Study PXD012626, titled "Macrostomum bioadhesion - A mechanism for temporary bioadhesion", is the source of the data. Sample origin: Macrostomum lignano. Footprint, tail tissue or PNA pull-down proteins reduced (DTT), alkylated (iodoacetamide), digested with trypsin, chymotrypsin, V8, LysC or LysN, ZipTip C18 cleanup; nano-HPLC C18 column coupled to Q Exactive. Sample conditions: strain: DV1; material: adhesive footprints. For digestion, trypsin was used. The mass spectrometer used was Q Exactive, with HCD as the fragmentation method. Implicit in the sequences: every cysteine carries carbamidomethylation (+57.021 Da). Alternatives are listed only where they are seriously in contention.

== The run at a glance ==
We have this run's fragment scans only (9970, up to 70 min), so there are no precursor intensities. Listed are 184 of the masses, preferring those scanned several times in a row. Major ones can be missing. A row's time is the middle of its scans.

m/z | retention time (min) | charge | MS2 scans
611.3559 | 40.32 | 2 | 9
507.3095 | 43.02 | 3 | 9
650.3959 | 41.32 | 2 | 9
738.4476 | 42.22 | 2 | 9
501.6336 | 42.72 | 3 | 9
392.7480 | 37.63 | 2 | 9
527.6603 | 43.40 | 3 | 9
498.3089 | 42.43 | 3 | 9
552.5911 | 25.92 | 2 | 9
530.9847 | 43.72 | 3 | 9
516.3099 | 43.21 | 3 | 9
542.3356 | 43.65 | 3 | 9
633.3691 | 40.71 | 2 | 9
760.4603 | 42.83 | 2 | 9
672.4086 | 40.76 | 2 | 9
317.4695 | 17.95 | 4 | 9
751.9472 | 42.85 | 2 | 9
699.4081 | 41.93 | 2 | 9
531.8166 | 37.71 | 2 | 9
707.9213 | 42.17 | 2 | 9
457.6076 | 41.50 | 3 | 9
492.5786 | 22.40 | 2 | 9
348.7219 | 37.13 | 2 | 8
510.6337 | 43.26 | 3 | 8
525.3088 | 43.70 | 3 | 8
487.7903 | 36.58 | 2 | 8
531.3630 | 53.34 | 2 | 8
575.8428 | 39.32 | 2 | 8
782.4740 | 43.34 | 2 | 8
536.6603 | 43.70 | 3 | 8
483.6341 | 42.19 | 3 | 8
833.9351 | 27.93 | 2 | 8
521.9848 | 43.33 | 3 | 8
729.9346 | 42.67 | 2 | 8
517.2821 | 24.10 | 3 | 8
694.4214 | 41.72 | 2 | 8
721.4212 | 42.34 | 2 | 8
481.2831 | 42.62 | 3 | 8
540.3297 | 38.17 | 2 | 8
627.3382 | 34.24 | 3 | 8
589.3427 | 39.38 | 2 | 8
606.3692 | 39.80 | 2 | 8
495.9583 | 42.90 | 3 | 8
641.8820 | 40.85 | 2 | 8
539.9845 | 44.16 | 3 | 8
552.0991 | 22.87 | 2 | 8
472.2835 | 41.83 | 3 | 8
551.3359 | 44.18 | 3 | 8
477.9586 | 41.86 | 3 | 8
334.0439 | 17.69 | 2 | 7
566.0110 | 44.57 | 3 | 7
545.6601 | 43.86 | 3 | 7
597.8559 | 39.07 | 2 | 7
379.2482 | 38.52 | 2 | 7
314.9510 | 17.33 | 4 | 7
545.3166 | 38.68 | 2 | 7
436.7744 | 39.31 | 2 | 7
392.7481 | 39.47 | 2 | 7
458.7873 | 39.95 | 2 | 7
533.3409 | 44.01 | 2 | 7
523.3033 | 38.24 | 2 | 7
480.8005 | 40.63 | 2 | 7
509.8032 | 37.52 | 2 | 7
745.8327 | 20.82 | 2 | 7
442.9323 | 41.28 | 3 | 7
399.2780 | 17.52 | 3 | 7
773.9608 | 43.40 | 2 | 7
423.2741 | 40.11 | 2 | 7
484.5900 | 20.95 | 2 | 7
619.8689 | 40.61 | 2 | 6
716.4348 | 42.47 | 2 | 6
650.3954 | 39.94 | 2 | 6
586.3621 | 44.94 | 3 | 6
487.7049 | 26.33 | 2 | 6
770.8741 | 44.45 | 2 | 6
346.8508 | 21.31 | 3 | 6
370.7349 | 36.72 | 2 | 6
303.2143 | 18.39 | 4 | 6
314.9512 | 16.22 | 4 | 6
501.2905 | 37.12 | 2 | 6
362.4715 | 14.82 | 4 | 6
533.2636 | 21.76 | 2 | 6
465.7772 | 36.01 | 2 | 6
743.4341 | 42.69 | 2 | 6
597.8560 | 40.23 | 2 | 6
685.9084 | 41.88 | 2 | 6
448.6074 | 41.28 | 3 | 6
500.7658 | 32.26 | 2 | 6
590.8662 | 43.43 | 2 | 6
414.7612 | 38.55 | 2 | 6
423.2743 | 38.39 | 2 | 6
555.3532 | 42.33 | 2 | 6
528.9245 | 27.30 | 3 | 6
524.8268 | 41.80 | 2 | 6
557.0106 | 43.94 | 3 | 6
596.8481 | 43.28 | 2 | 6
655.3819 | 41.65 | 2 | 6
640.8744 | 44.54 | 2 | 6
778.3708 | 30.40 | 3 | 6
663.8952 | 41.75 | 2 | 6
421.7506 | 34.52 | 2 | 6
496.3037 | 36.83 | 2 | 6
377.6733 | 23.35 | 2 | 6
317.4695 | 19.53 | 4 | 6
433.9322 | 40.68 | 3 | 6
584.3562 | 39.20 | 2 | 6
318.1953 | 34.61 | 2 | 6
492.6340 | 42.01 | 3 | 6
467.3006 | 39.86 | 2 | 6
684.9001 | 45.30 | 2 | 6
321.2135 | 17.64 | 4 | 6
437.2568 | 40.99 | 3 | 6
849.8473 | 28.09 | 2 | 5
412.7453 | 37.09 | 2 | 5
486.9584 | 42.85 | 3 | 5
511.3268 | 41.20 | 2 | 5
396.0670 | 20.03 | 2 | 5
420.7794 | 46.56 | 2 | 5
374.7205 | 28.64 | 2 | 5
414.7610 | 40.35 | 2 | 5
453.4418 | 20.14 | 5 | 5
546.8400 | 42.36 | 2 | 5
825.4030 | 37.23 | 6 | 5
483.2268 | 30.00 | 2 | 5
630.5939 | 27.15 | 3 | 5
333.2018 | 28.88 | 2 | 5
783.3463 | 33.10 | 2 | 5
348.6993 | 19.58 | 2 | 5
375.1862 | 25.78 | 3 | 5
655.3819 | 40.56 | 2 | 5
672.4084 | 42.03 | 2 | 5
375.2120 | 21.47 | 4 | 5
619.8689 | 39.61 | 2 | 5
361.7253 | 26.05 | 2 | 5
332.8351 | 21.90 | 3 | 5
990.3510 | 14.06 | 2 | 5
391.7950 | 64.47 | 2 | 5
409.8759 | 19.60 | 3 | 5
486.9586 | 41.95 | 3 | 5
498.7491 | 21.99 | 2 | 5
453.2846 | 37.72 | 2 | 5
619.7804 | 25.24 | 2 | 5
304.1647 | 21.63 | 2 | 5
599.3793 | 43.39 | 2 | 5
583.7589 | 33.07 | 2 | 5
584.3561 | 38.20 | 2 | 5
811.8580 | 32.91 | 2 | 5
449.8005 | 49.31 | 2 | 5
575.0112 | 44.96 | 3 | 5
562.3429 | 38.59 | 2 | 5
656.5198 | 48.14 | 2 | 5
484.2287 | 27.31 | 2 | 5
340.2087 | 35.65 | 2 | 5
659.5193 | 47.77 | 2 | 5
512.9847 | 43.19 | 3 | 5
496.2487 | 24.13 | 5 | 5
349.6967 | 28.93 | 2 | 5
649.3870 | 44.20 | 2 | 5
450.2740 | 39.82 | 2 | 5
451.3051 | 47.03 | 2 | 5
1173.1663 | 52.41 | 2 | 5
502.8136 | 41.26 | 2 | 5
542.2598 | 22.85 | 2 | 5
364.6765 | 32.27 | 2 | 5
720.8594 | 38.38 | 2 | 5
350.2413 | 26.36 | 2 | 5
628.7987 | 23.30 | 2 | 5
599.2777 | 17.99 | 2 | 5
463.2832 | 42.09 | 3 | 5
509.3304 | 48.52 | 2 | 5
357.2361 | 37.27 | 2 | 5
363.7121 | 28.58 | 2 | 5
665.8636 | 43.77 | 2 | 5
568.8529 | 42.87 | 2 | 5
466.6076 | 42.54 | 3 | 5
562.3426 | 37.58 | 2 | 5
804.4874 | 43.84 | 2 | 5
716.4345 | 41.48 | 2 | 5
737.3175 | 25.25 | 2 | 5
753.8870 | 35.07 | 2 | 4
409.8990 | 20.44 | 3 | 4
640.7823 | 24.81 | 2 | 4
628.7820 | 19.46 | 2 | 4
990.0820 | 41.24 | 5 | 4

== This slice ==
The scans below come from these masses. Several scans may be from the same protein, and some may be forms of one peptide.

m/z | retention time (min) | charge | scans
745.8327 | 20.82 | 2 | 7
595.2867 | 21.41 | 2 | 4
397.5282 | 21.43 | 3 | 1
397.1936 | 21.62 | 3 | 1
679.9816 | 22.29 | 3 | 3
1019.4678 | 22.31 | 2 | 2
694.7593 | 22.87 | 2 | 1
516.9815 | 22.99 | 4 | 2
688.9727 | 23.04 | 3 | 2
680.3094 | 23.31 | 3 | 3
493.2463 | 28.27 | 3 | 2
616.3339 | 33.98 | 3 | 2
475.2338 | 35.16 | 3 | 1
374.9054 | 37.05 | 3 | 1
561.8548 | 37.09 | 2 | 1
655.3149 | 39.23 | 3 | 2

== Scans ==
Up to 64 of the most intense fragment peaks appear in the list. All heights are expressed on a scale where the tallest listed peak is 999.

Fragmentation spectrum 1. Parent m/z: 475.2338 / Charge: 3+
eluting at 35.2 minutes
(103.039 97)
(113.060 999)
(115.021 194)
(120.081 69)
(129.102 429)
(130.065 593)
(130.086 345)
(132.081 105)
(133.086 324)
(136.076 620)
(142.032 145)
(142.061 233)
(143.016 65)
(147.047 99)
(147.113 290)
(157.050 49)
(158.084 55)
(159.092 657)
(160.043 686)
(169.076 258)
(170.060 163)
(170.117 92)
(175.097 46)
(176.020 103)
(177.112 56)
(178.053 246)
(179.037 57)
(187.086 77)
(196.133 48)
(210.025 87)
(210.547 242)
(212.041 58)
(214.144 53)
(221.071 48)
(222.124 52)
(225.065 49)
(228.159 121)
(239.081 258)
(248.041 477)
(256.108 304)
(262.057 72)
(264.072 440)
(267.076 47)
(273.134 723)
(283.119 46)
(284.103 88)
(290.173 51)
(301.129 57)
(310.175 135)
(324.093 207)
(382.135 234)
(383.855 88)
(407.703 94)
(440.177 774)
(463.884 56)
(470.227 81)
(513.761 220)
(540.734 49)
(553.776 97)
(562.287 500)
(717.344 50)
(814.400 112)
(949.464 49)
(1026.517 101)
Candidates, best first:
* NWPPRWYNYK | 75%
Matched peaks:
(103.039 97) = n/a
(113.060 999) = n/a
(115.021 194) = n/a
(120.081 69) = n/a
(129.102 429) = y1-H2O+
(130.065 593) = n/a
(130.086 345) = y1-NH3+
(132.081 105) = n/a
(133.086 324) = n/a
(136.076 620) = Y immonium
(142.032 145) = n/a
(142.061 233) = n/a
(143.016 65) = n/a
(147.047 99) = n/a
(147.113 290) = y1+
(157.050 49) = n/a
(158.084 55) = n/a
(159.092 657) = W immonium
(160.043 686) = n/a
(169.076 258) = n/a
(170.060 163) = n/a
(170.117 92) = n/a
(175.097 46) = n/a
(176.020 103) = n/a
(177.112 56) = n/a
(178.053 246) = n/a
(179.037 57) = n/a
(187.086 77) = n/a
(196.133 48) = n/a
(210.025 87) = n/a
(210.547 242) = n/a
(212.041 58) = n/a
(214.144 53) = n/a
(221.071 48) = n/a
(222.124 52) = n/a
(225.065 49) = n/a
(228.159 121) = n/a
(239.081 258) = n/a
(248.041 477) = n/a
(256.108 304) = n/a
(262.057 72) = n/a
(264.072 440) = n/a
(267.076 47) = n/a
(273.134 723) = a2+
(283.119 46) = b2-H2O+
(284.103 88) = b2-NH3+
(290.173 51) = n/a
(301.129 57) = b2+
(310.175 135) = y2+
(324.093 207) = n/a
(382.135 234) = n/a
(383.855 88) = n/a
(407.703 94) = n/a
(440.177 774) = n/a
(463.884 56) = n/a
(470.227 81) = n/a
(513.761 220) = y7++
(540.734 49) = n/a
(553.776 97) = y8-NH3++
(562.287 500) = y8++
(717.344 50) = int PRWYN
(814.400 112) = int PPRWYN
(949.464 49) = n/a
(1026.517 101) = y7+

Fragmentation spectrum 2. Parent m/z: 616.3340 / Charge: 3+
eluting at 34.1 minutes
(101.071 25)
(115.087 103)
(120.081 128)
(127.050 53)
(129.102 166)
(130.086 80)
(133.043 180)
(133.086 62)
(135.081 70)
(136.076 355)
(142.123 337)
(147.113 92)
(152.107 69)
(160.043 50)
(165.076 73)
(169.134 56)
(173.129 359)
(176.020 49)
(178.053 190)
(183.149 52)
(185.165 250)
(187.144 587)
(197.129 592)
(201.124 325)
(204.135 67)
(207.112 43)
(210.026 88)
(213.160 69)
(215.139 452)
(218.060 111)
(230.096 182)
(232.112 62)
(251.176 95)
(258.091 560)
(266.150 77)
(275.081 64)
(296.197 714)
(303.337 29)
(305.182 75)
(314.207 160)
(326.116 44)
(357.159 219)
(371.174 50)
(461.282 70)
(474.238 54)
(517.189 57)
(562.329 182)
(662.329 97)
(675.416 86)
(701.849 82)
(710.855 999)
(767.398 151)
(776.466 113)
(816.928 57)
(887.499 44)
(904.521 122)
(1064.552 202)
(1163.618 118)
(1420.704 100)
Candidates, best first:
* ITVLPCVCQTITRTGK | 99%
Matched peaks:
(101.071 25) = Q immonium
(115.087 103) = n/a
(120.081 128) = n/a
(127.050 53) = n/a
(129.102 166) = y1-H2O+
(130.086 80) = y1-NH3+
(133.043 180) = C(cam) immonium
(133.086 62) = n/a
(135.081 70) = n/a
(136.076 355) = n/a
(142.123 337) = n/a
(147.113 92) = y1+
(152.107 69) = n/a
(160.043 50) = n/a
(165.076 73) = n/a
(169.134 56) = n/a
(173.129 359) = int TV-CO
(176.020 49) = n/a
(178.053 190) = n/a
(183.149 52) = n/a
(185.165 250) = int VL-CO
(187.144 587) = a2+
(197.129 592) = b2-H2O+
(201.124 325) = int TV
(204.135 67) = y2+
(207.112 43) = n/a
(210.026 88) = n/a
(213.160 69) = int VL
(215.139 452) = b2+
(218.060 111) = n/a
(230.096 182) = int PC-CO
(232.112 62) = n/a
(251.176 95) = n/a
(258.091 560) = int PC
(266.150 77) = n/a
(275.081 64) = n/a
(296.197 714) = b3-H2O+
(303.337 29) = n/a
(305.182 75) = y3+
(314.207 160) = b3+
(326.116 44) = n/a
(357.159 219) = int PCV
(371.174 50) = int LPC
(461.282 70) = y4+
(474.238 54) = n/a
(517.189 57) = int PCVC
(562.329 182) = y5+
(662.329 97) = y11++
(675.416 86) = y6+
(701.849 82) = y12-H2O++
(710.855 999) = y12++
(767.398 151) = y13++
(776.466 113) = y7+
(816.928 57) = y14++
(887.499 44) = y8-NH3+
(904.521 122) = y8+
(1064.552 202) = y9+
(1163.618 118) = y10+
(1420.704 100) = y12+

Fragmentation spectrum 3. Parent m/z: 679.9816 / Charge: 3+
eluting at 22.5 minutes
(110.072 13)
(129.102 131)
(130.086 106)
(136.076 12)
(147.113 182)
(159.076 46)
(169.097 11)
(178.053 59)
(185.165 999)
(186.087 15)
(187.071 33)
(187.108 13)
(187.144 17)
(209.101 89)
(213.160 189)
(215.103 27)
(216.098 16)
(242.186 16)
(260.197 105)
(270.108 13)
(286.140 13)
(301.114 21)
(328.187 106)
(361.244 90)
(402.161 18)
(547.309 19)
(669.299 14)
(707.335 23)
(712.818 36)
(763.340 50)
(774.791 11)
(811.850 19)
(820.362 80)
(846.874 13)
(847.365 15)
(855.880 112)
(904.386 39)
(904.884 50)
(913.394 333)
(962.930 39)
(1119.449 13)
Candidates, best first:
* LVDANTSNARCECGETLK | 99%
Matched peaks:
(110.072 13) = n/a
(129.102 131) = y1-H2O+
(130.086 106) = y1-NH3+
(136.076 12) = n/a
(147.113 182) = y1+
(159.076 46) = int DA-CO
(169.097 11) = n/a
(178.053 59) = n/a
(185.165 999) = a2+
(186.087 15) = int AN
(187.071 33) = int DA
(187.108 13) = int VD-CO
(187.144 17) = n/a
(209.101 89) = n/a
(213.160 189) = b2+
(215.103 27) = int VD
(216.098 16) = int NT
(242.186 16) = y2-H2O+
(260.197 105) = y2+
(270.108 13) = n/a
(286.140 13) = int VDA
(301.114 21) = int DAN
(328.187 106) = b3+
(361.244 90) = y3+
(402.161 18) = int DANT
(547.309 19) = y5+
(669.299 14) = y11++
(707.335 23) = y6+
(712.818 36) = y12++
(763.340 50) = y13++
(774.791 11) = n/a
(811.850 19) = y14-NH3++
(820.362 80) = y14++
(846.874 13) = y15-H2O++
(847.365 15) = y15-NH3++
(855.880 112) = y15++
(904.386 39) = y16-H2O++
(904.884 50) = y16-NH3++
(913.394 333) = y16++
(962.930 39) = y17++
(1119.449 13) = n/a

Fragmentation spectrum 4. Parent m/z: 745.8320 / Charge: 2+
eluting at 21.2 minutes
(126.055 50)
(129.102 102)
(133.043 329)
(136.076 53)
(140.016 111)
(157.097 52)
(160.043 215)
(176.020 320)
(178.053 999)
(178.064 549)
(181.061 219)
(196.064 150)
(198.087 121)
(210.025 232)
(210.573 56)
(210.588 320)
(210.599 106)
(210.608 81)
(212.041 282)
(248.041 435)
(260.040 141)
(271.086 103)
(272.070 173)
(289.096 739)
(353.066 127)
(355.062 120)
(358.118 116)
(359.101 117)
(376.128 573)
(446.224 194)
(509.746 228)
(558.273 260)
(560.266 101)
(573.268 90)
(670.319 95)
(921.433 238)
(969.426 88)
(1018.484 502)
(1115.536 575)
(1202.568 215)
Candidates, best first:
* CQSPPPTYNPSDK | 99%
Matched peaks:
(126.055 50) = n/a
(129.102 102) = y1-H2O+
(133.043 329) = a1+
(136.076 53) = Y immonium
(140.016 111) = n/a
(157.097 52) = n/a
(160.043 215) = n/a
(176.020 320) = n/a
(178.053 999) = n/a
(178.064 549) = n/a
(181.061 219) = n/a
(196.064 150) = n/a
(198.087 121) = n/a
(210.025 232) = n/a
(210.573 56) = n/a
(210.588 320) = n/a
(210.599 106) = n/a
(210.608 81) = n/a
(212.041 282) = n/a
(248.041 435) = n/a
(260.040 141) = n/a
(271.086 103) = b2-H2O+
(272.070 173) = b2-NH3+
(289.096 739) = b2+
(353.066 127) = n/a
(355.062 120) = n/a
(358.118 116) = b3-H2O+
(359.101 117) = b3-NH3+
(376.128 573) = b3+
(446.224 194) = y4+
(509.746 228) = y9++
(558.273 260) = y10++
(560.266 101) = y5+
(573.268 90) = int PPTYN
(670.319 95) = int PPPTYN
(921.433 238) = y8+
(969.426 88) = n/a
(1018.484 502) = y9+
(1115.536 575) = y10+
(1202.568 215) = y11+

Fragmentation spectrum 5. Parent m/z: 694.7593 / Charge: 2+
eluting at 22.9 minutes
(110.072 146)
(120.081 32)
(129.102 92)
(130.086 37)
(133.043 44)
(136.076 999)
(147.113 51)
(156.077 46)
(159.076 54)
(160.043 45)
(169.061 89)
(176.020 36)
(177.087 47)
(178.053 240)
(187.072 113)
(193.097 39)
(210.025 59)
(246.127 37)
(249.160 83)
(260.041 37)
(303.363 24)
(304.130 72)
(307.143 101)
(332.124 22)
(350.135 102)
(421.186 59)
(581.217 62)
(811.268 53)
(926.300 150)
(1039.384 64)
Candidates, best first:
* EGYLDDDCNCK | 99%
Matched peaks:
(110.072 146) = n/a
(120.081 32) = n/a
(129.102 92) = y1-H2O+
(130.086 37) = y1-NH3+
(133.043 44) = C(cam) immonium
(136.076 999) = Y immonium
(147.113 51) = y1+
(156.077 46) = n/a
(159.076 54) = a2+
(160.043 45) = n/a
(169.061 89) = b2-H2O+
(176.020 36) = n/a
(177.087 47) = n/a
(178.053 240) = n/a
(187.072 113) = b2+
(193.097 39) = n/a
(210.025 59) = n/a
(246.127 37) = n/a
(249.160 83) = n/a
(260.041 37) = n/a
(303.363 24) = n/a
(304.130 72) = n/a
(307.143 101) = y2+
(332.124 22) = b3-H2O+
(350.135 102) = b3+
(421.186 59) = y3+
(581.217 62) = y4+
(811.268 53) = y6+
(926.300 150) = y7+
(1039.384 64) = y8+

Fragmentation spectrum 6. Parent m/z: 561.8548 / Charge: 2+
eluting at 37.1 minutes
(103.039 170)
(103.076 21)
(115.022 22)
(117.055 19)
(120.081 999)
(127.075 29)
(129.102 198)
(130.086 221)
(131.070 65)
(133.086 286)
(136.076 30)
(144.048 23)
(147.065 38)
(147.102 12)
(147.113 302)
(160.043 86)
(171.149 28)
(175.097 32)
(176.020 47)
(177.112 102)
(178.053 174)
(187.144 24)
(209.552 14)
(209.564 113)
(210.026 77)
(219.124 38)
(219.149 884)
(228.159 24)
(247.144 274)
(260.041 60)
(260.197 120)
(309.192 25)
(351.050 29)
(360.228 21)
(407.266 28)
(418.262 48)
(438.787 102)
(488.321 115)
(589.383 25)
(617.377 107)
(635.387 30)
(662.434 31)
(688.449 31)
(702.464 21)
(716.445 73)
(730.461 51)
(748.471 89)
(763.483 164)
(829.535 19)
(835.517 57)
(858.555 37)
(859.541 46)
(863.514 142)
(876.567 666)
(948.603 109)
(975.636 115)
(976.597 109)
Candidates, best first:
* FVLTRVFLK | 99%
Matched peaks:
(103.039 170) = n/a
(103.076 21) = n/a
(115.022 22) = n/a
(117.055 19) = n/a
(120.081 999) = F immonium
(127.075 29) = n/a
(129.102 198) = y1-H2O+
(130.086 221) = y1-NH3+
(131.070 65) = n/a
(133.086 286) = n/a
(136.076 30) = n/a
(144.048 23) = n/a
(147.065 38) = n/a
(147.102 12) = n/a
(147.113 302) = y1+
(160.043 86) = n/a
(171.149 28) = n/a
(175.097 32) = n/a
(176.020 47) = n/a
(177.112 102) = n/a
(178.053 174) = n/a
(187.144 24) = n/a
(209.552 14) = n/a
(209.564 113) = n/a
(210.026 77) = n/a
(219.124 38) = n/a
(219.149 884) = a2+
(228.159 24) = n/a
(247.144 274) = b2+
(260.041 60) = n/a
(260.197 120) = y2+
(309.192 25) = b5++
(351.050 29) = n/a
(360.228 21) = b3+
(407.266 28) = y3+
(418.262 48) = n/a
(438.787 102) = y7++
(488.321 115) = y8++
(589.383 25) = a5+
(617.377 107) = b5+
(635.387 30) = n/a
(662.434 31) = y5+
(688.449 31) = a6+
(702.464 21) = n/a
(716.445 73) = b6+
(730.461 51) = n/a
(748.471 89) = n/a
(763.483 164) = y6+
(829.535 19) = n/a
(835.517 57) = a7+
(858.555 37) = y7-H2O+
(859.541 46) = y7-NH3+
(863.514 142) = b7+
(876.567 666) = y7+
(948.603 109) = a8+
(975.636 115) = y8+
(976.597 109) = b8+

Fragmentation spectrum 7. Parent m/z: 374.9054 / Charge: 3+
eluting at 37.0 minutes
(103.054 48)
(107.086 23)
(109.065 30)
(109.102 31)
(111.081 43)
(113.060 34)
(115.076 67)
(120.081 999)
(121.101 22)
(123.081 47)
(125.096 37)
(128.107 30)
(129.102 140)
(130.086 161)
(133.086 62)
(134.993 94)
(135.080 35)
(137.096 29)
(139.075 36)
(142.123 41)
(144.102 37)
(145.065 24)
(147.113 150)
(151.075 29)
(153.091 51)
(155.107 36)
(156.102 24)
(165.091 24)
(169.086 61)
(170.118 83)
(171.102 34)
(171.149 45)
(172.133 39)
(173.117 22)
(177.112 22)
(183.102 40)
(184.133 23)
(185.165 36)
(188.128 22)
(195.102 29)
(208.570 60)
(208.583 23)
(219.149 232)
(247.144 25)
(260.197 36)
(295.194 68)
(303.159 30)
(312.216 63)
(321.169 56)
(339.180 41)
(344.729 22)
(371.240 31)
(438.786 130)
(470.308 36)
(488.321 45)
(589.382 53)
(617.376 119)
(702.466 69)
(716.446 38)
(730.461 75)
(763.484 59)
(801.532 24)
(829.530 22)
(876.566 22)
The same neutral mass as scan 6, at another charge and at about the same time. Shared peaks include that scan's b5+, b6+, y1+, y2+, y6+, y7+, y7++ and y8++.
Candidates, best first:
* FVLTRVFLK | 99%
Matched peaks:
(103.054 48) = n/a
(107.086 23) = n/a
(109.065 30) = n/a
(109.102 31) = n/a
(111.081 43) = n/a
(113.060 34) = n/a
(115.076 67) = n/a
(120.081 999) = F immonium
(121.101 22) = n/a
(123.081 47) = n/a
(125.096 37) = n/a
(128.107 30) = n/a
(129.102 140) = y1-H2O+
(130.086 161) = y1-NH3+
(133.086 62) = n/a
(134.993 94) = n/a
(135.080 35) = n/a
(137.096 29) = n/a
(139.075 36) = n/a
(142.123 41) = n/a
(144.102 37) = n/a
(145.065 24) = n/a
(147.113 150) = y1+
(151.075 29) = n/a
(153.091 51) = n/a
(155.107 36) = n/a
(156.102 24) = n/a
(165.091 24) = n/a
(169.086 61) = n/a
(170.118 83) = n/a
(171.102 34) = n/a
(171.149 45) = n/a
(172.133 39) = n/a
(173.117 22) = n/a
(177.112 22) = n/a
(183.102 40) = n/a
(184.133 23) = n/a
(185.165 36) = n/a
(188.128 22) = n/a
(195.102 29) = n/a
(208.570 60) = n/a
(208.583 23) = n/a
(219.149 232) = a2+
(247.144 25) = b2+
(260.197 36) = y2+
(295.194 68) = n/a
(303.159 30) = n/a
(312.216 63) = n/a
(321.169 56) = n/a
(339.180 41) = n/a
(344.729 22) = n/a
(371.240 31) = int LTR
(438.786 130) = y7++
(470.308 36) = int VLTR
(488.321 45) = y8++
(589.382 53) = a5+
(617.376 119) = b5+
(702.466 69) = n/a
(716.446 38) = b6+
(730.461 75) = n/a
(763.484 59) = y6+
(801.532 24) = n/a
(829.530 22) = n/a
(876.566 22) = y7+

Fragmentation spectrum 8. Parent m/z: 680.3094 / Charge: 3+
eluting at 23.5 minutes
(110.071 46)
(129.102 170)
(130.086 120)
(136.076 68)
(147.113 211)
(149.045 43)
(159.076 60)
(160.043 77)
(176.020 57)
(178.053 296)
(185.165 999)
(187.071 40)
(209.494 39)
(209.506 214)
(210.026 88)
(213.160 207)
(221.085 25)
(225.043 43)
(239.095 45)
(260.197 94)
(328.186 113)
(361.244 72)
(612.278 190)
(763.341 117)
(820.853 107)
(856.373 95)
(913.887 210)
Compared with scan 3, this peptide measures about 0.98 Da heavier. The peaks in common include that scan's b2+, b3+, y1+, y2+, y3+ and y13++. Shifted by that mass, divided by the ion's charge: scan 3's y14++ to 820.853, y15++ to 856.373, y16++ to 913.887.
Candidates, best first:
* LVDAN(deam)TSNARCECGETLK | 65%
* LVDANTSN(deam)ARCECGETLK | 20%
These differ only in where the modification sits.
Matched peaks, taking the likeliest candidate:
(110.071 46) = n/a
(129.102 170) = y1-H2O+
(130.086 120) = y1-NH3+
(136.076 68) = n/a
(147.113 211) = y1+
(149.045 43) = n/a
(159.076 60) = int DA-CO
(160.043 77) = n/a
(176.020 57) = n/a
(178.053 296) = n/a
(185.165 999) = a2+
(187.071 40) = int DA
(209.494 39) = n/a
(209.506 214) = n/a
(210.026 88) = n/a
(213.160 207) = b2+
(221.085 25) = n/a
(225.043 43) = n/a
(239.095 45) = n/a
(260.197 94) = y2+
(328.186 113) = b3+
(361.244 72) = y3+
(612.278 190) = y10++
(763.341 117) = y13++
(820.853 107) = y14++
(856.373 95) = y15++
(913.887 210) = y16++

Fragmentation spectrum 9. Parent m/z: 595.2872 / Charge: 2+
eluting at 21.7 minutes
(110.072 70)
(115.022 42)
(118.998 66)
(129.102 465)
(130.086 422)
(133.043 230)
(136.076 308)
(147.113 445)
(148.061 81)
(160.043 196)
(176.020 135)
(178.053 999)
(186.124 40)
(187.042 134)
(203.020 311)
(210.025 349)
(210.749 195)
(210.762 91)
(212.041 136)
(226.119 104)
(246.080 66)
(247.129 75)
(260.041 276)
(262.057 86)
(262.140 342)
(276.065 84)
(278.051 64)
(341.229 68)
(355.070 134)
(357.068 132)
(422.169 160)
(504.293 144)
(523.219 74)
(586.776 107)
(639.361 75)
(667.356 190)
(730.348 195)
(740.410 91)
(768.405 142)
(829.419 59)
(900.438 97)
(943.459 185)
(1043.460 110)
Candidates, best first:
* RIAYYTCDK | 99%
Matched peaks:
(110.072 70) = n/a
(115.022 42) = n/a
(118.998 66) = n/a
(129.102 465) = y1-H2O+
(130.086 422) = y1-NH3+
(133.043 230) = C(cam) immonium
(136.076 308) = Y immonium
(147.113 445) = y1+
(148.061 81) = n/a
(160.043 196) = n/a
(176.020 135) = n/a
(178.053 999) = n/a
(186.124 40) = n/a
(187.042 134) = n/a
(203.020 311) = n/a
(210.025 349) = n/a
(210.749 195) = n/a
(210.762 91) = n/a
(212.041 136) = n/a
(226.119 104) = n/a
(246.080 66) = n/a
(247.129 75) = n/a
(260.041 276) = n/a
(262.057 86) = n/a
(262.140 342) = y2+
(276.065 84) = n/a
(278.051 64) = n/a
(341.229 68) = b3+
(355.070 134) = n/a
(357.068 132) = n/a
(422.169 160) = y3+
(504.293 144) = b4+
(523.219 74) = y4+
(586.776 107) = prec-NH3++
(639.361 75) = a5+
(667.356 190) = b5+
(730.348 195) = n/a
(740.410 91) = a6+
(768.405 142) = b6+
(829.419 59) = n/a
(900.438 97) = n/a
(943.459 185) = n/a
(1043.460 110) = b8+

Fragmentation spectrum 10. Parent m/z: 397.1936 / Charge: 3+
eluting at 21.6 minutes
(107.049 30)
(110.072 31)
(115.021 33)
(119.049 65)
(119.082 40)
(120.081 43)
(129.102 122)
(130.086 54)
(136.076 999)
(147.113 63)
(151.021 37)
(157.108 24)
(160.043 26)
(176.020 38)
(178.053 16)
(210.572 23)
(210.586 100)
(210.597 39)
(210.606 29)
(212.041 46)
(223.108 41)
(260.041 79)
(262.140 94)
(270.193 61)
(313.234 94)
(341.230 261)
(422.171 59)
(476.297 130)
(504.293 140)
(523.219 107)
The same neutral mass as scan 9, in a different charge state and at about the same time. Recurring here: that scan's b3+, b4+, y1+, y2+, y3+ and y4+.
Candidates, best first:
* RIAYYTCDK | 99%
Matched peaks:
(107.049 30) = n/a
(110.072 31) = n/a
(115.021 33) = n/a
(119.049 65) = n/a
(119.082 40) = n/a
(120.081 43) = n/a
(129.102 122) = y1-H2O+
(130.086 54) = y1-NH3+
(136.076 999) = Y immonium
(147.113 63) = y1+
(151.021 37) = n/a
(157.108 24) = n/a
(160.043 26) = n/a
(176.020 38) = n/a
(178.053 16) = n/a
(210.572 23) = n/a
(210.586 100) = n/a
(210.597 39) = n/a
(210.606 29) = n/a
(212.041 46) = n/a
(223.108 41) = n/a
(260.041 79) = n/a
(262.140 94) = y2+
(270.193 61) = b2+
(313.234 94) = a3+
(341.230 261) = b3+
(422.171 59) = y3+
(476.297 130) = a4+
(504.293 140) = b4+
(523.219 107) = y4+

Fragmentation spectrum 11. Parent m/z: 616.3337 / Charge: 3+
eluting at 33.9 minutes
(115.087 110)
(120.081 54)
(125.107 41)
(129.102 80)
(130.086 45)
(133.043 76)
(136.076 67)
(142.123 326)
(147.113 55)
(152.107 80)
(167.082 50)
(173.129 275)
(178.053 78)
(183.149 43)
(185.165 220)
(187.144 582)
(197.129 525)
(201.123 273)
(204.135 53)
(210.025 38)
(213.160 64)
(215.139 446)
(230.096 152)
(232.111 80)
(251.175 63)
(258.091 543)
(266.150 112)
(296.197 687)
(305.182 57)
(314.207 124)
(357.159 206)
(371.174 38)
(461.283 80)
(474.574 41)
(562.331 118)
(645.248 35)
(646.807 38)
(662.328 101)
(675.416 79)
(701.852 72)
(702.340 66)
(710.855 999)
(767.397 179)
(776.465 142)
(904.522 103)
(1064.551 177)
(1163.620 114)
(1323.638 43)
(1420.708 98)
Same precursor as scan 2 and at about the same time. The peaks in common include that scan's y7+, y8+, y9+, y10+, y11++, y12+, y12++ and y13++.
Candidates, best first:
* ITVLPCVCQTITRTGK | 99%
Matched peaks:
(115.087 110) = n/a
(120.081 54) = n/a
(125.107 41) = n/a
(129.102 80) = y1-H2O+
(130.086 45) = y1-NH3+
(133.043 76) = C(cam) immonium
(136.076 67) = n/a
(142.123 326) = n/a
(147.113 55) = y1+
(152.107 80) = n/a
(167.082 50) = n/a
(173.129 275) = int TV-CO
(178.053 78) = n/a
(183.149 43) = n/a
(185.165 220) = int VL-CO
(187.144 582) = a2+
(197.129 525) = b2-H2O+
(201.123 273) = int TV
(204.135 53) = y2+
(210.025 38) = n/a
(213.160 64) = int VL
(215.139 446) = b2+
(230.096 152) = int PC-CO
(232.111 80) = n/a
(251.175 63) = n/a
(258.091 543) = int PC
(266.150 112) = n/a
(296.197 687) = b3-H2O+
(305.182 57) = y3+
(314.207 124) = b3+
(357.159 206) = int PCV
(371.174 38) = int LPC
(461.283 80) = y4+
(474.574 41) = n/a
(562.331 118) = y5+
(645.248 35) = int PCVCQ
(646.807 38) = n/a
(662.328 101) = y11++
(675.416 79) = y6+
(701.852 72) = y12-H2O++
(702.340 66) = y12-NH3++
(710.855 999) = y12++
(767.397 179) = y13++
(776.465 142) = y7+
(904.522 103) = y8+
(1064.551 177) = y9+
(1163.620 114) = y10+
(1323.638 43) = n/a
(1420.708 98) = y12+

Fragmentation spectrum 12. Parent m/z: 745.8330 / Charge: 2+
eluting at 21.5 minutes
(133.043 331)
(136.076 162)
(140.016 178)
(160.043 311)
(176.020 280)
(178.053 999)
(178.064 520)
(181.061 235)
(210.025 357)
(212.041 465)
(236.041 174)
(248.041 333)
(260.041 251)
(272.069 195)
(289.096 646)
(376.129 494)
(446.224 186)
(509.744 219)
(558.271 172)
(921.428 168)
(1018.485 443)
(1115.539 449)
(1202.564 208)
Same precursor as scan 4 and at about the same time. Shared peaks include scan 4's b3+, y4+, y8+, y9+, y9++, y10+, y10++ and y11+.
Candidates, best first:
* CQSPPPTYNPSDK | 90%
Matched peaks:
(133.043 331) = a1+
(136.076 162) = Y immonium
(140.016 178) = n/a
(160.043 311) = n/a
(176.020 280) = n/a
(178.053 999) = n/a
(178.064 520) = n/a
(181.061 235) = n/a
(210.025 357) = n/a
(212.041 465) = n/a
(236.041 174) = n/a
(248.041 333) = n/a
(260.041 251) = n/a
(272.069 195) = b2-NH3+
(289.096 646) = b2+
(376.129 494) = b3+
(446.224 186) = y4+
(509.744 219) = y9++
(558.271 172) = y10++
(921.428 168) = y8+
(1018.485 443) = y9+
(1115.539 449) = y10+
(1202.564 208) = y11+

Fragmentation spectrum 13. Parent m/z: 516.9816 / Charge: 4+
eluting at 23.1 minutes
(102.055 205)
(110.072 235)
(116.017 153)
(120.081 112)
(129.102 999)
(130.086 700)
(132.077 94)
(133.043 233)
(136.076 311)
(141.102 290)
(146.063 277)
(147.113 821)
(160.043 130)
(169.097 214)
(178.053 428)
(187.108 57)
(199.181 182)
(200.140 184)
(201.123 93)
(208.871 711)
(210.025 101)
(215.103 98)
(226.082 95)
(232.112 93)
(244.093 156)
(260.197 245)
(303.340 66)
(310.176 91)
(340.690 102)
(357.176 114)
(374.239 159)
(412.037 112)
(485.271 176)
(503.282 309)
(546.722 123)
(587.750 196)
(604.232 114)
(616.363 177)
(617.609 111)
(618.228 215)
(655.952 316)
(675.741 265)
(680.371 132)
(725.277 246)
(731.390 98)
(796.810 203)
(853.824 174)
Candidates, best first:
* VDEREDRCNCDLENIK | 99%
Matched peaks:
(102.055 205) = E immonium
(110.072 235) = n/a
(116.017 153) = n/a
(120.081 112) = n/a
(129.102 999) = y1-H2O+
(130.086 700) = y1-NH3+
(132.077 94) = n/a
(133.043 233) = C(cam) immonium
(136.076 311) = n/a
(141.102 290) = n/a
(146.063 277) = n/a
(147.113 821) = y1+
(160.043 130) = n/a
(169.097 214) = n/a
(178.053 428) = n/a
(187.108 57) = a2+
(199.181 182) = n/a
(200.140 184) = n/a
(201.123 93) = n/a
(208.871 711) = n/a
(210.025 101) = n/a
(215.103 98) = b2+
(226.082 95) = n/a
(232.112 93) = n/a
(244.093 156) = n/a
(260.197 245) = y2+
(303.340 66) = n/a
(310.176 91) = n/a
(340.690 102) = n/a
(357.176 114) = int LEN
(374.239 159) = y3+
(412.037 112) = n/a
(485.271 176) = y4-H2O+
(503.282 309) = y4+
(546.722 123) = n/a
(587.750 196) = b9++
(604.232 114) = n/a
(616.363 177) = y5+
(617.609 111) = y14+++
(618.228 215) = n/a
(655.952 316) = y15+++
(675.741 265) = n/a
(680.371 132) = n/a
(725.277 246) = b11++
(731.390 98) = y6+
(796.810 203) = n/a
(853.824 174) = n/a

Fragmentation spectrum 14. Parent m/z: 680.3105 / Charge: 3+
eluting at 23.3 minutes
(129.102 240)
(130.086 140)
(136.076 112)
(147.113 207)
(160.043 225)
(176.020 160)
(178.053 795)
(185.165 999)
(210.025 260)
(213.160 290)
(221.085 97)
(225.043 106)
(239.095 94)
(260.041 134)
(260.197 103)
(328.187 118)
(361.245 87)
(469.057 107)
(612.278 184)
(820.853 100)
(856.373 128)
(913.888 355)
Compared with scan 3, this peptide measures about 0.99 Da heavier. Recurring here: that scan's b2+, b3+, y1+, y2+ and y3+. Moved by the same mass, divided by the ion's charge: that scan's y14++ to 820.853, y15++ to 856.373, y16++ to 913.888.
Candidates, best first:
* LVDANTSN(deam)ARCECGETLK | 70%
* LVDAN(deam)TSNARCECGETLK | 20%
These differ only in where the modification sits.
Matched peaks, taking the likeliest candidate:
(129.102 240) = y1-H2O+
(130.086 140) = y1-NH3+
(136.076 112) = n/a
(147.113 207) = y1+
(160.043 225) = n/a
(176.020 160) = n/a
(178.053 795) = n/a
(185.165 999) = a2+
(210.025 260) = n/a
(213.160 290) = b2+
(221.085 97) = n/a
(225.043 106) = n/a
(239.095 94) = n/a
(260.041 134) = n/a
(260.197 103) = y2+
(328.187 118) = b3+
(361.245 87) = y3+
(469.057 107) = n/a
(612.278 184) = y10++
(820.853 100) = y14++
(856.373 128) = y15++
(913.888 355) = y16++

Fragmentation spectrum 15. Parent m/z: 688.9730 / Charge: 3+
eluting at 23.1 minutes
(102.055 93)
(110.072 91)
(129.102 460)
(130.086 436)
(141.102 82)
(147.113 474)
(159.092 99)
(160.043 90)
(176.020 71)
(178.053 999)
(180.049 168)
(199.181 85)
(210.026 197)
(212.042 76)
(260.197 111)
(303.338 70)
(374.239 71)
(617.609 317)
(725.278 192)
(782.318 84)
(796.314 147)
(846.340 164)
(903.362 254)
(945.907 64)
The same neutral mass as scan 13, in a different charge state and at about the same time. Recurring here: scan 13's b11++, y1+, y2+, y3+ and y14+++.
Candidates, best first:
* VDEREDRCNCDLENIK | 90%
Matched peaks:
(102.055 93) = E immonium
(110.072 91) = n/a
(129.102 460) = y1-H2O+
(130.086 436) = y1-NH3+
(141.102 82) = n/a
(147.113 474) = y1+
(159.092 99) = n/a
(160.043 90) = n/a
(176.020 71) = n/a
(178.053 999) = n/a
(180.049 168) = n/a
(199.181 85) = n/a
(210.026 197) = n/a
(212.042 76) = n/a
(260.197 111) = y2+
(303.338 70) = n/a
(374.239 71) = y3+
(617.609 317) = y14+++
(725.278 192) = b11++
(782.318 84) = n/a
(796.314 147) = n/a
(846.340 164) = b13++
(903.362 254) = b14++
(945.907 64) = n/a

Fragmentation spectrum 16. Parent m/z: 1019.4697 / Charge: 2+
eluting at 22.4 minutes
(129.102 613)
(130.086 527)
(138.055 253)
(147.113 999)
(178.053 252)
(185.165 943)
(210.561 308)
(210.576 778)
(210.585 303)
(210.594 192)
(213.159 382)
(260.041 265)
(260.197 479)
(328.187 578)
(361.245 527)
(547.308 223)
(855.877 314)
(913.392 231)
Same neutral mass as scan 3, in a different charge state and at about the same time. Shared peaks include scan 3's b2+, b3+, y1+, y2+, y3+, y5+, y15++ and y16++.
Candidates, best first:
* LVDANTSNARCECGETLK | 90%
Matched peaks:
(129.102 613) = y1-H2O+
(130.086 527) = y1-NH3+
(138.055 253) = n/a
(147.113 999) = y1+
(178.053 252) = n/a
(185.165 943) = a2+
(210.561 308) = n/a
(210.576 778) = n/a
(210.585 303) = n/a
(210.594 192) = n/a
(213.159 382) = b2+
(260.041 265) = n/a
(260.197 479) = y2+
(328.187 578) = b3+
(361.245 527) = y3+
(547.308 223) = y5+
(855.877 314) = y15++
(913.392 231) = y16++

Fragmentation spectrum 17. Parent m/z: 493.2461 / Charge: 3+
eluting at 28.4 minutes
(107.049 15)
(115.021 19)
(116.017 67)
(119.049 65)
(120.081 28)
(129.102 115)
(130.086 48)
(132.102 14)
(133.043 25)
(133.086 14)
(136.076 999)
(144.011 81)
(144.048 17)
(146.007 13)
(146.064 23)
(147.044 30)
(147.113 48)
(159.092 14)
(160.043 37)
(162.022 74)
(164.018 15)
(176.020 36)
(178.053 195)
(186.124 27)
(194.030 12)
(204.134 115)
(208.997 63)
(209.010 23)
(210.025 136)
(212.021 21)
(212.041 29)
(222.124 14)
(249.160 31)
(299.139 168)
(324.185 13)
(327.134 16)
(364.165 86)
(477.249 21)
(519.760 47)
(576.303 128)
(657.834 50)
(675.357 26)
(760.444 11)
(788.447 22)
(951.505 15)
Candidates, best first:
* YYINRQYLCGK | 99%
Matched peaks:
(107.049 15) = n/a
(115.021 19) = n/a
(116.017 67) = n/a
(119.049 65) = n/a
(120.081 28) = n/a
(129.102 115) = y1-H2O+
(130.086 48) = y1-NH3+
(132.102 14) = n/a
(133.043 25) = C(cam) immonium
(133.086 14) = n/a
(136.076 999) = Y immonium
(144.011 81) = n/a
(144.048 17) = n/a
(146.007 13) = n/a
(146.064 23) = n/a
(147.044 30) = n/a
(147.113 48) = y1+
(159.092 14) = n/a
(160.043 37) = n/a
(162.022 74) = n/a
(164.018 15) = n/a
(176.020 36) = n/a
(178.053 195) = n/a
(186.124 27) = y2-H2O+
(194.030 12) = n/a
(204.134 115) = y2+
(208.997 63) = n/a
(209.010 23) = n/a
(210.025 136) = n/a
(212.021 21) = n/a
(212.041 29) = n/a
(222.124 14) = n/a
(249.160 31) = n/a
(299.139 168) = a2+
(324.185 13) = n/a
(327.134 16) = b2+
(364.165 86) = y3+
(477.249 21) = y4+
(519.760 47) = y8++
(576.303 128) = y9++
(657.834 50) = y10++
(675.357 26) = n/a
(760.444 11) = n/a
(788.447 22) = n/a
(951.505 15) = n/a

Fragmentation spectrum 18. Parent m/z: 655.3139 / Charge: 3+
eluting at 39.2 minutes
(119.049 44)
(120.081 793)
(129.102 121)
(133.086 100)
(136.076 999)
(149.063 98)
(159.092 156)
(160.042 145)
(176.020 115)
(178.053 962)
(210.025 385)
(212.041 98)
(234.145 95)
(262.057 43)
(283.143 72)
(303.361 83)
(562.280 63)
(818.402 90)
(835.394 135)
Candidates, best first:
* KYYVTYFYSWNDVSK with an M+1 precursor | 90%
Matched peaks:
(119.049 44) = n/a
(120.081 793) = F immonium
(129.102 121) = y1-H2O+
(133.086 100) = n/a
(136.076 999) = Y immonium
(149.063 98) = n/a
(159.092 156) = W immonium
(160.042 145) = n/a
(176.020 115) = n/a
(178.053 962) = n/a
(210.025 385) = n/a
(212.041 98) = n/a
(234.145 95) = y2+
(262.057 43) = n/a
(283.143 72) = n/a
(303.361 83) = n/a
(562.280 63) = y5+
(818.402 90) = b6+
(835.394 135) = y7+

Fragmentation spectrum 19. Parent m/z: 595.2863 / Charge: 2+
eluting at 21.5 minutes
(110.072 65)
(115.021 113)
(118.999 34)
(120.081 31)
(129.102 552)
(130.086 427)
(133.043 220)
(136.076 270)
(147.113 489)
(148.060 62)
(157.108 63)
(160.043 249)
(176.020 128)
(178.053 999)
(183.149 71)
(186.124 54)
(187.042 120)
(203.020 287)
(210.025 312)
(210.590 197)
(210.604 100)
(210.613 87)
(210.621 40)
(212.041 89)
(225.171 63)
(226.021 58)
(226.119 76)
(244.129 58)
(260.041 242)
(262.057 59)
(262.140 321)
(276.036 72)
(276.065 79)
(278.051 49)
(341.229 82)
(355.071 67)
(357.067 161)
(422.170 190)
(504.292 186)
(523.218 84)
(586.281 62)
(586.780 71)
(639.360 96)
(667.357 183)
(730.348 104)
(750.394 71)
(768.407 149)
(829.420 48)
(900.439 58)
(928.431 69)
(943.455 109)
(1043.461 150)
Same neutral mass as scan 10, at another charge and at about the same time. Shared peaks include scan 10's b3+, b4+, y1+, y2+, y3+ and y4+.
Candidates, best first:
* RIAYYTCDK | 99%
Matched peaks:
(110.072 65) = n/a
(115.021 113) = n/a
(118.999 34) = n/a
(120.081 31) = n/a
(129.102 552) = y1-H2O+
(130.086 427) = y1-NH3+
(133.043 220) = C(cam) immonium
(136.076 270) = Y immonium
(147.113 489) = y1+
(148.060 62) = n/a
(157.108 63) = n/a
(160.043 249) = n/a
(176.020 128) = n/a
(178.053 999) = n/a
(183.149 71) = n/a
(186.124 54) = n/a
(187.042 120) = n/a
(203.020 287) = n/a
(210.025 312) = n/a
(210.590 197) = n/a
(210.604 100) = n/a
(210.613 87) = n/a
(210.621 40) = n/a
(212.041 89) = n/a
(225.171 63) = n/a
(226.021 58) = n/a
(226.119 76) = n/a
(244.129 58) = y2-H2O+
(260.041 242) = n/a
(262.057 59) = n/a
(262.140 321) = y2+
(276.036 72) = n/a
(276.065 79) = n/a
(278.051 49) = n/a
(341.229 82) = b3+
(355.071 67) = n/a
(357.067 161) = n/a
(422.170 190) = y3+
(504.292 186) = b4+
(523.218 84) = y4+
(586.281 62) = prec-H2O++
(586.780 71) = prec-NH3++
(639.360 96) = a5+
(667.357 183) = b5+
(730.348 104) = n/a
(750.394 71) = b6-H2O+
(768.407 149) = b6+
(829.420 48) = n/a
(900.439 58) = a7+
(928.431 69) = b7+
(943.455 109) = n/a
(1043.461 150) = b8+

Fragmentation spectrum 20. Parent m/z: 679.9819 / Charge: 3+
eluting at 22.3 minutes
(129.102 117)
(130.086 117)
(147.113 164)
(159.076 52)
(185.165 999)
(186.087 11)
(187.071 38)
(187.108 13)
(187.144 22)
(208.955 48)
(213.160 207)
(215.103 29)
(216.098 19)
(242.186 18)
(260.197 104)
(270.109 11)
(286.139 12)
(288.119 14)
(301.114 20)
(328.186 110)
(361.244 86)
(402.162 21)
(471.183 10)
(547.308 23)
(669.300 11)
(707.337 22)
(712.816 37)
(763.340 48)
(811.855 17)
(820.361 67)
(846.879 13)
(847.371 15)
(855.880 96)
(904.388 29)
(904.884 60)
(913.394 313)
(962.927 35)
The same precursor as scan 3 and at about the same time. Recurring here: that scan's y6+, y11++, y12++, y13++, y14++, y15++, y16++ and y17++.
Candidates, best first:
* LVDANTSNARCECGETLK | 99%
Matched peaks:
(129.102 117) = y1-H2O+
(130.086 117) = y1-NH3+
(147.113 164) = y1+
(159.076 52) = int DA-CO
(185.165 999) = a2+
(186.087 11) = int AN
(187.071 38) = int DA
(187.108 13) = int VD-CO
(187.144 22) = n/a
(208.955 48) = n/a
(213.160 207) = b2+
(215.103 29) = int VD
(216.098 19) = int NT
(242.186 18) = y2-H2O+
(260.197 104) = y2+
(270.109 11) = int GET-H2O
(286.139 12) = int VDA
(288.119 14) = int GET
(301.114 20) = int DAN
(328.186 110) = b3+
(361.244 86) = y3+
(402.162 21) = int DANT
(471.183 10) = n/a
(547.308 23) = y5+
(669.300 11) = y11++
(707.337 22) = y6+
(712.816 37) = y12++
(763.340 48) = y13++
(811.855 17) = y14-NH3++
(820.361 67) = y14++
(846.879 13) = y15-H2O++
(847.371 15) = y15-NH3++
(855.880 96) = y15++
(904.388 29) = y16-H2O++
(904.884 60) = y16-NH3++
(913.394 313) = y16++
(962.927 35) = y17++

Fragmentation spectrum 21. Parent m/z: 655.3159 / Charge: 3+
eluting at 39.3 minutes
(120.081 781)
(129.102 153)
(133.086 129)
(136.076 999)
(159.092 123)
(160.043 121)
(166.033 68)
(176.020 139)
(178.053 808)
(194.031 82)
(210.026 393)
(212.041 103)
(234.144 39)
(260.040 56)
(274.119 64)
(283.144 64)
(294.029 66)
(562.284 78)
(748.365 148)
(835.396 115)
Candidates, best first:
* KYYVTYFYSWNDVSK with an M+1 precursor | 90%
Matched peaks:
(120.081 781) = F immonium
(129.102 153) = y1-H2O+
(133.086 129) = n/a
(136.076 999) = Y immonium
(159.092 123) = W immonium
(160.043 121) = n/a
(166.033 68) = n/a
(176.020 139) = n/a
(178.053 808) = n/a
(194.031 82) = n/a
(210.026 393) = n/a
(212.041 103) = n/a
(234.144 39) = y2+
(260.040 56) = n/a
(274.119 64) = int SW
(283.144 64) = n/a
(294.029 66) = n/a
(562.284 78) = y5+
(748.365 148) = y6+
(835.396 115) = y7+

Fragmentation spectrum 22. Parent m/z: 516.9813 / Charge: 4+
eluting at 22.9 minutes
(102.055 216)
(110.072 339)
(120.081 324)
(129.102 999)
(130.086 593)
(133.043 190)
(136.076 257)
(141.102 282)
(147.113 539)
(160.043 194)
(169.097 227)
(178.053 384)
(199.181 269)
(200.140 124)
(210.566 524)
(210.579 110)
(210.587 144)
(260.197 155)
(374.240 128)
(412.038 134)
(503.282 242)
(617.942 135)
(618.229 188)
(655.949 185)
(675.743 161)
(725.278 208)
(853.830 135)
The same neutral mass as scan 15, at another charge and at about the same time. Recurring here: scan 15's b11++, y1+, y2+ and y3+.
Candidates, best first:
* VDEREDRCNCDLENIK | 90%
Matched peaks:
(102.055 216) = E immonium
(110.072 339) = n/a
(120.081 324) = n/a
(129.102 999) = y1-H2O+
(130.086 593) = y1-NH3+
(133.043 190) = C(cam) immonium
(136.076 257) = n/a
(141.102 282) = n/a
(147.113 539) = y1+
(160.043 194) = n/a
(169.097 227) = n/a
(178.053 384) = n/a
(199.181 269) = n/a
(200.140 124) = n/a
(210.566 524) = n/a
(210.579 110) = n/a
(210.587 144) = n/a
(260.197 155) = y2+
(374.240 128) = y3+
(412.038 134) = n/a
(503.282 242) = y4+
(617.942 135) = n/a
(618.229 188) = n/a
(655.949 185) = y15+++
(675.743 161) = n/a
(725.278 208) = b11++
(853.830 135) = n/a

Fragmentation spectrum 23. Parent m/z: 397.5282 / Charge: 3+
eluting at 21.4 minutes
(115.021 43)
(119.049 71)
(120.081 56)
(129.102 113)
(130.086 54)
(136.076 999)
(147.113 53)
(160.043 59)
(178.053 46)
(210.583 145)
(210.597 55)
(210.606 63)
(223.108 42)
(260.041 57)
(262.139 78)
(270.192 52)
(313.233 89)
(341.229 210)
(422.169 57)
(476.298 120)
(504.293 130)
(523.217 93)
Candidates, best first:
* RIAYYTCDK with an M+1 precursor | 99%
Matched peaks:
(115.021 43) = n/a
(119.049 71) = n/a
(120.081 56) = n/a
(129.102 113) = y1-H2O+
(130.086 54) = y1-NH3+
(136.076 999) = Y immonium
(147.113 53) = y1+
(160.043 59) = n/a
(178.053 46) = n/a
(210.583 145) = n/a
(210.597 55) = n/a
(210.606 63) = n/a
(223.108 42) = n/a
(260.041 57) = n/a
(262.139 78) = y2+
(270.192 52) = b2+
(313.233 89) = a3+
(341.229 210) = b3+
(422.169 57) = y3+
(476.298 120) = a4+
(504.293 130) = b4+
(523.217 93) = y4+

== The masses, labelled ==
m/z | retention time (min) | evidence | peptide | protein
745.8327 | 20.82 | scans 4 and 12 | CQSPPPTYNPSDK | VWFD domain-containing protein (A0A267H9D8)
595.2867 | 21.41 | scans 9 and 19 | RIAYYTCDK | VWFD domain-containing protein (A0A267H9D8)
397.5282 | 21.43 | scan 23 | RIAYYTCDK with an M+1 precursor | VWFD domain-containing protein (A0A267H9D8)
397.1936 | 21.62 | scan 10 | RIAYYTCDK | VWFD domain-containing protein (A0A267H9D8)
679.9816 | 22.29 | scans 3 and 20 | LVDANTSNARCECGETLK | VWFD domain-containing protein (A0A267H9D8)
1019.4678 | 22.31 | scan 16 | LVDANTSNARCECGETLK | VWFD domain-containing protein (A0A267H9D8)
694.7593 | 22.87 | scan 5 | EGYLDDDCNCK | VWFD domain-containing protein (A0A267H9D8)
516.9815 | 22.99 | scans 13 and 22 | VDEREDRCNCDLENIK | VWFD domain-containing protein (A0A267H9D8)
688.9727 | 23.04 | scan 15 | VDEREDRCNCDLENIK | VWFD domain-containing protein (A0A267H9D8)
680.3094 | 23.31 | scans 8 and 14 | LVDANTSN(deam)ARCECGETLK (site uncertain) | VWFD domain-containing protein (A0A267H9D8)
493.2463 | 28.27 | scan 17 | YYINRQYLCGK | VWFD domain-containing protein (A0A267H9D8)
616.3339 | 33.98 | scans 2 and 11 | ITVLPCVCQTITRTGK | VWFD domain-containing protein (A0A267H9D8)
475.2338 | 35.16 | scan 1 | NWPPRWYNYK (uncertain) | VWFD domain-containing protein (A0A267H9D8), if the peptide is right
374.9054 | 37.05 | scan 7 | FVLTRVFLK | VWFD domain-containing protein (A0A267H9D8)
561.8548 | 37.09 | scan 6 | FVLTRVFLK | VWFD domain-containing protein (A0A267H9D8)
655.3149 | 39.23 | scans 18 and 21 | KYYVTYFYSWNDVSK with an M+1 precursor | VWFD domain-containing protein (A0A267H9D8)

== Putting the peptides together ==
- Scans 2, 3, 4, 5, 6, 7, 8, 9, 10, 11, 12, 13, 14, 15, 16, 17, 18, 19, 20, 21, 22 and 23: 9 peptides of VWFD domain-containing protein (BOX15_Mlig026472g1, A0A267H9D8). These scans cover residues 644-656, 755-763, 789-799, 897-914, 999-1013, 1060-1070, 1108-1116, 1313-1328 and 1513-1528 of its 3797 residues. Scan 1 may belong here too.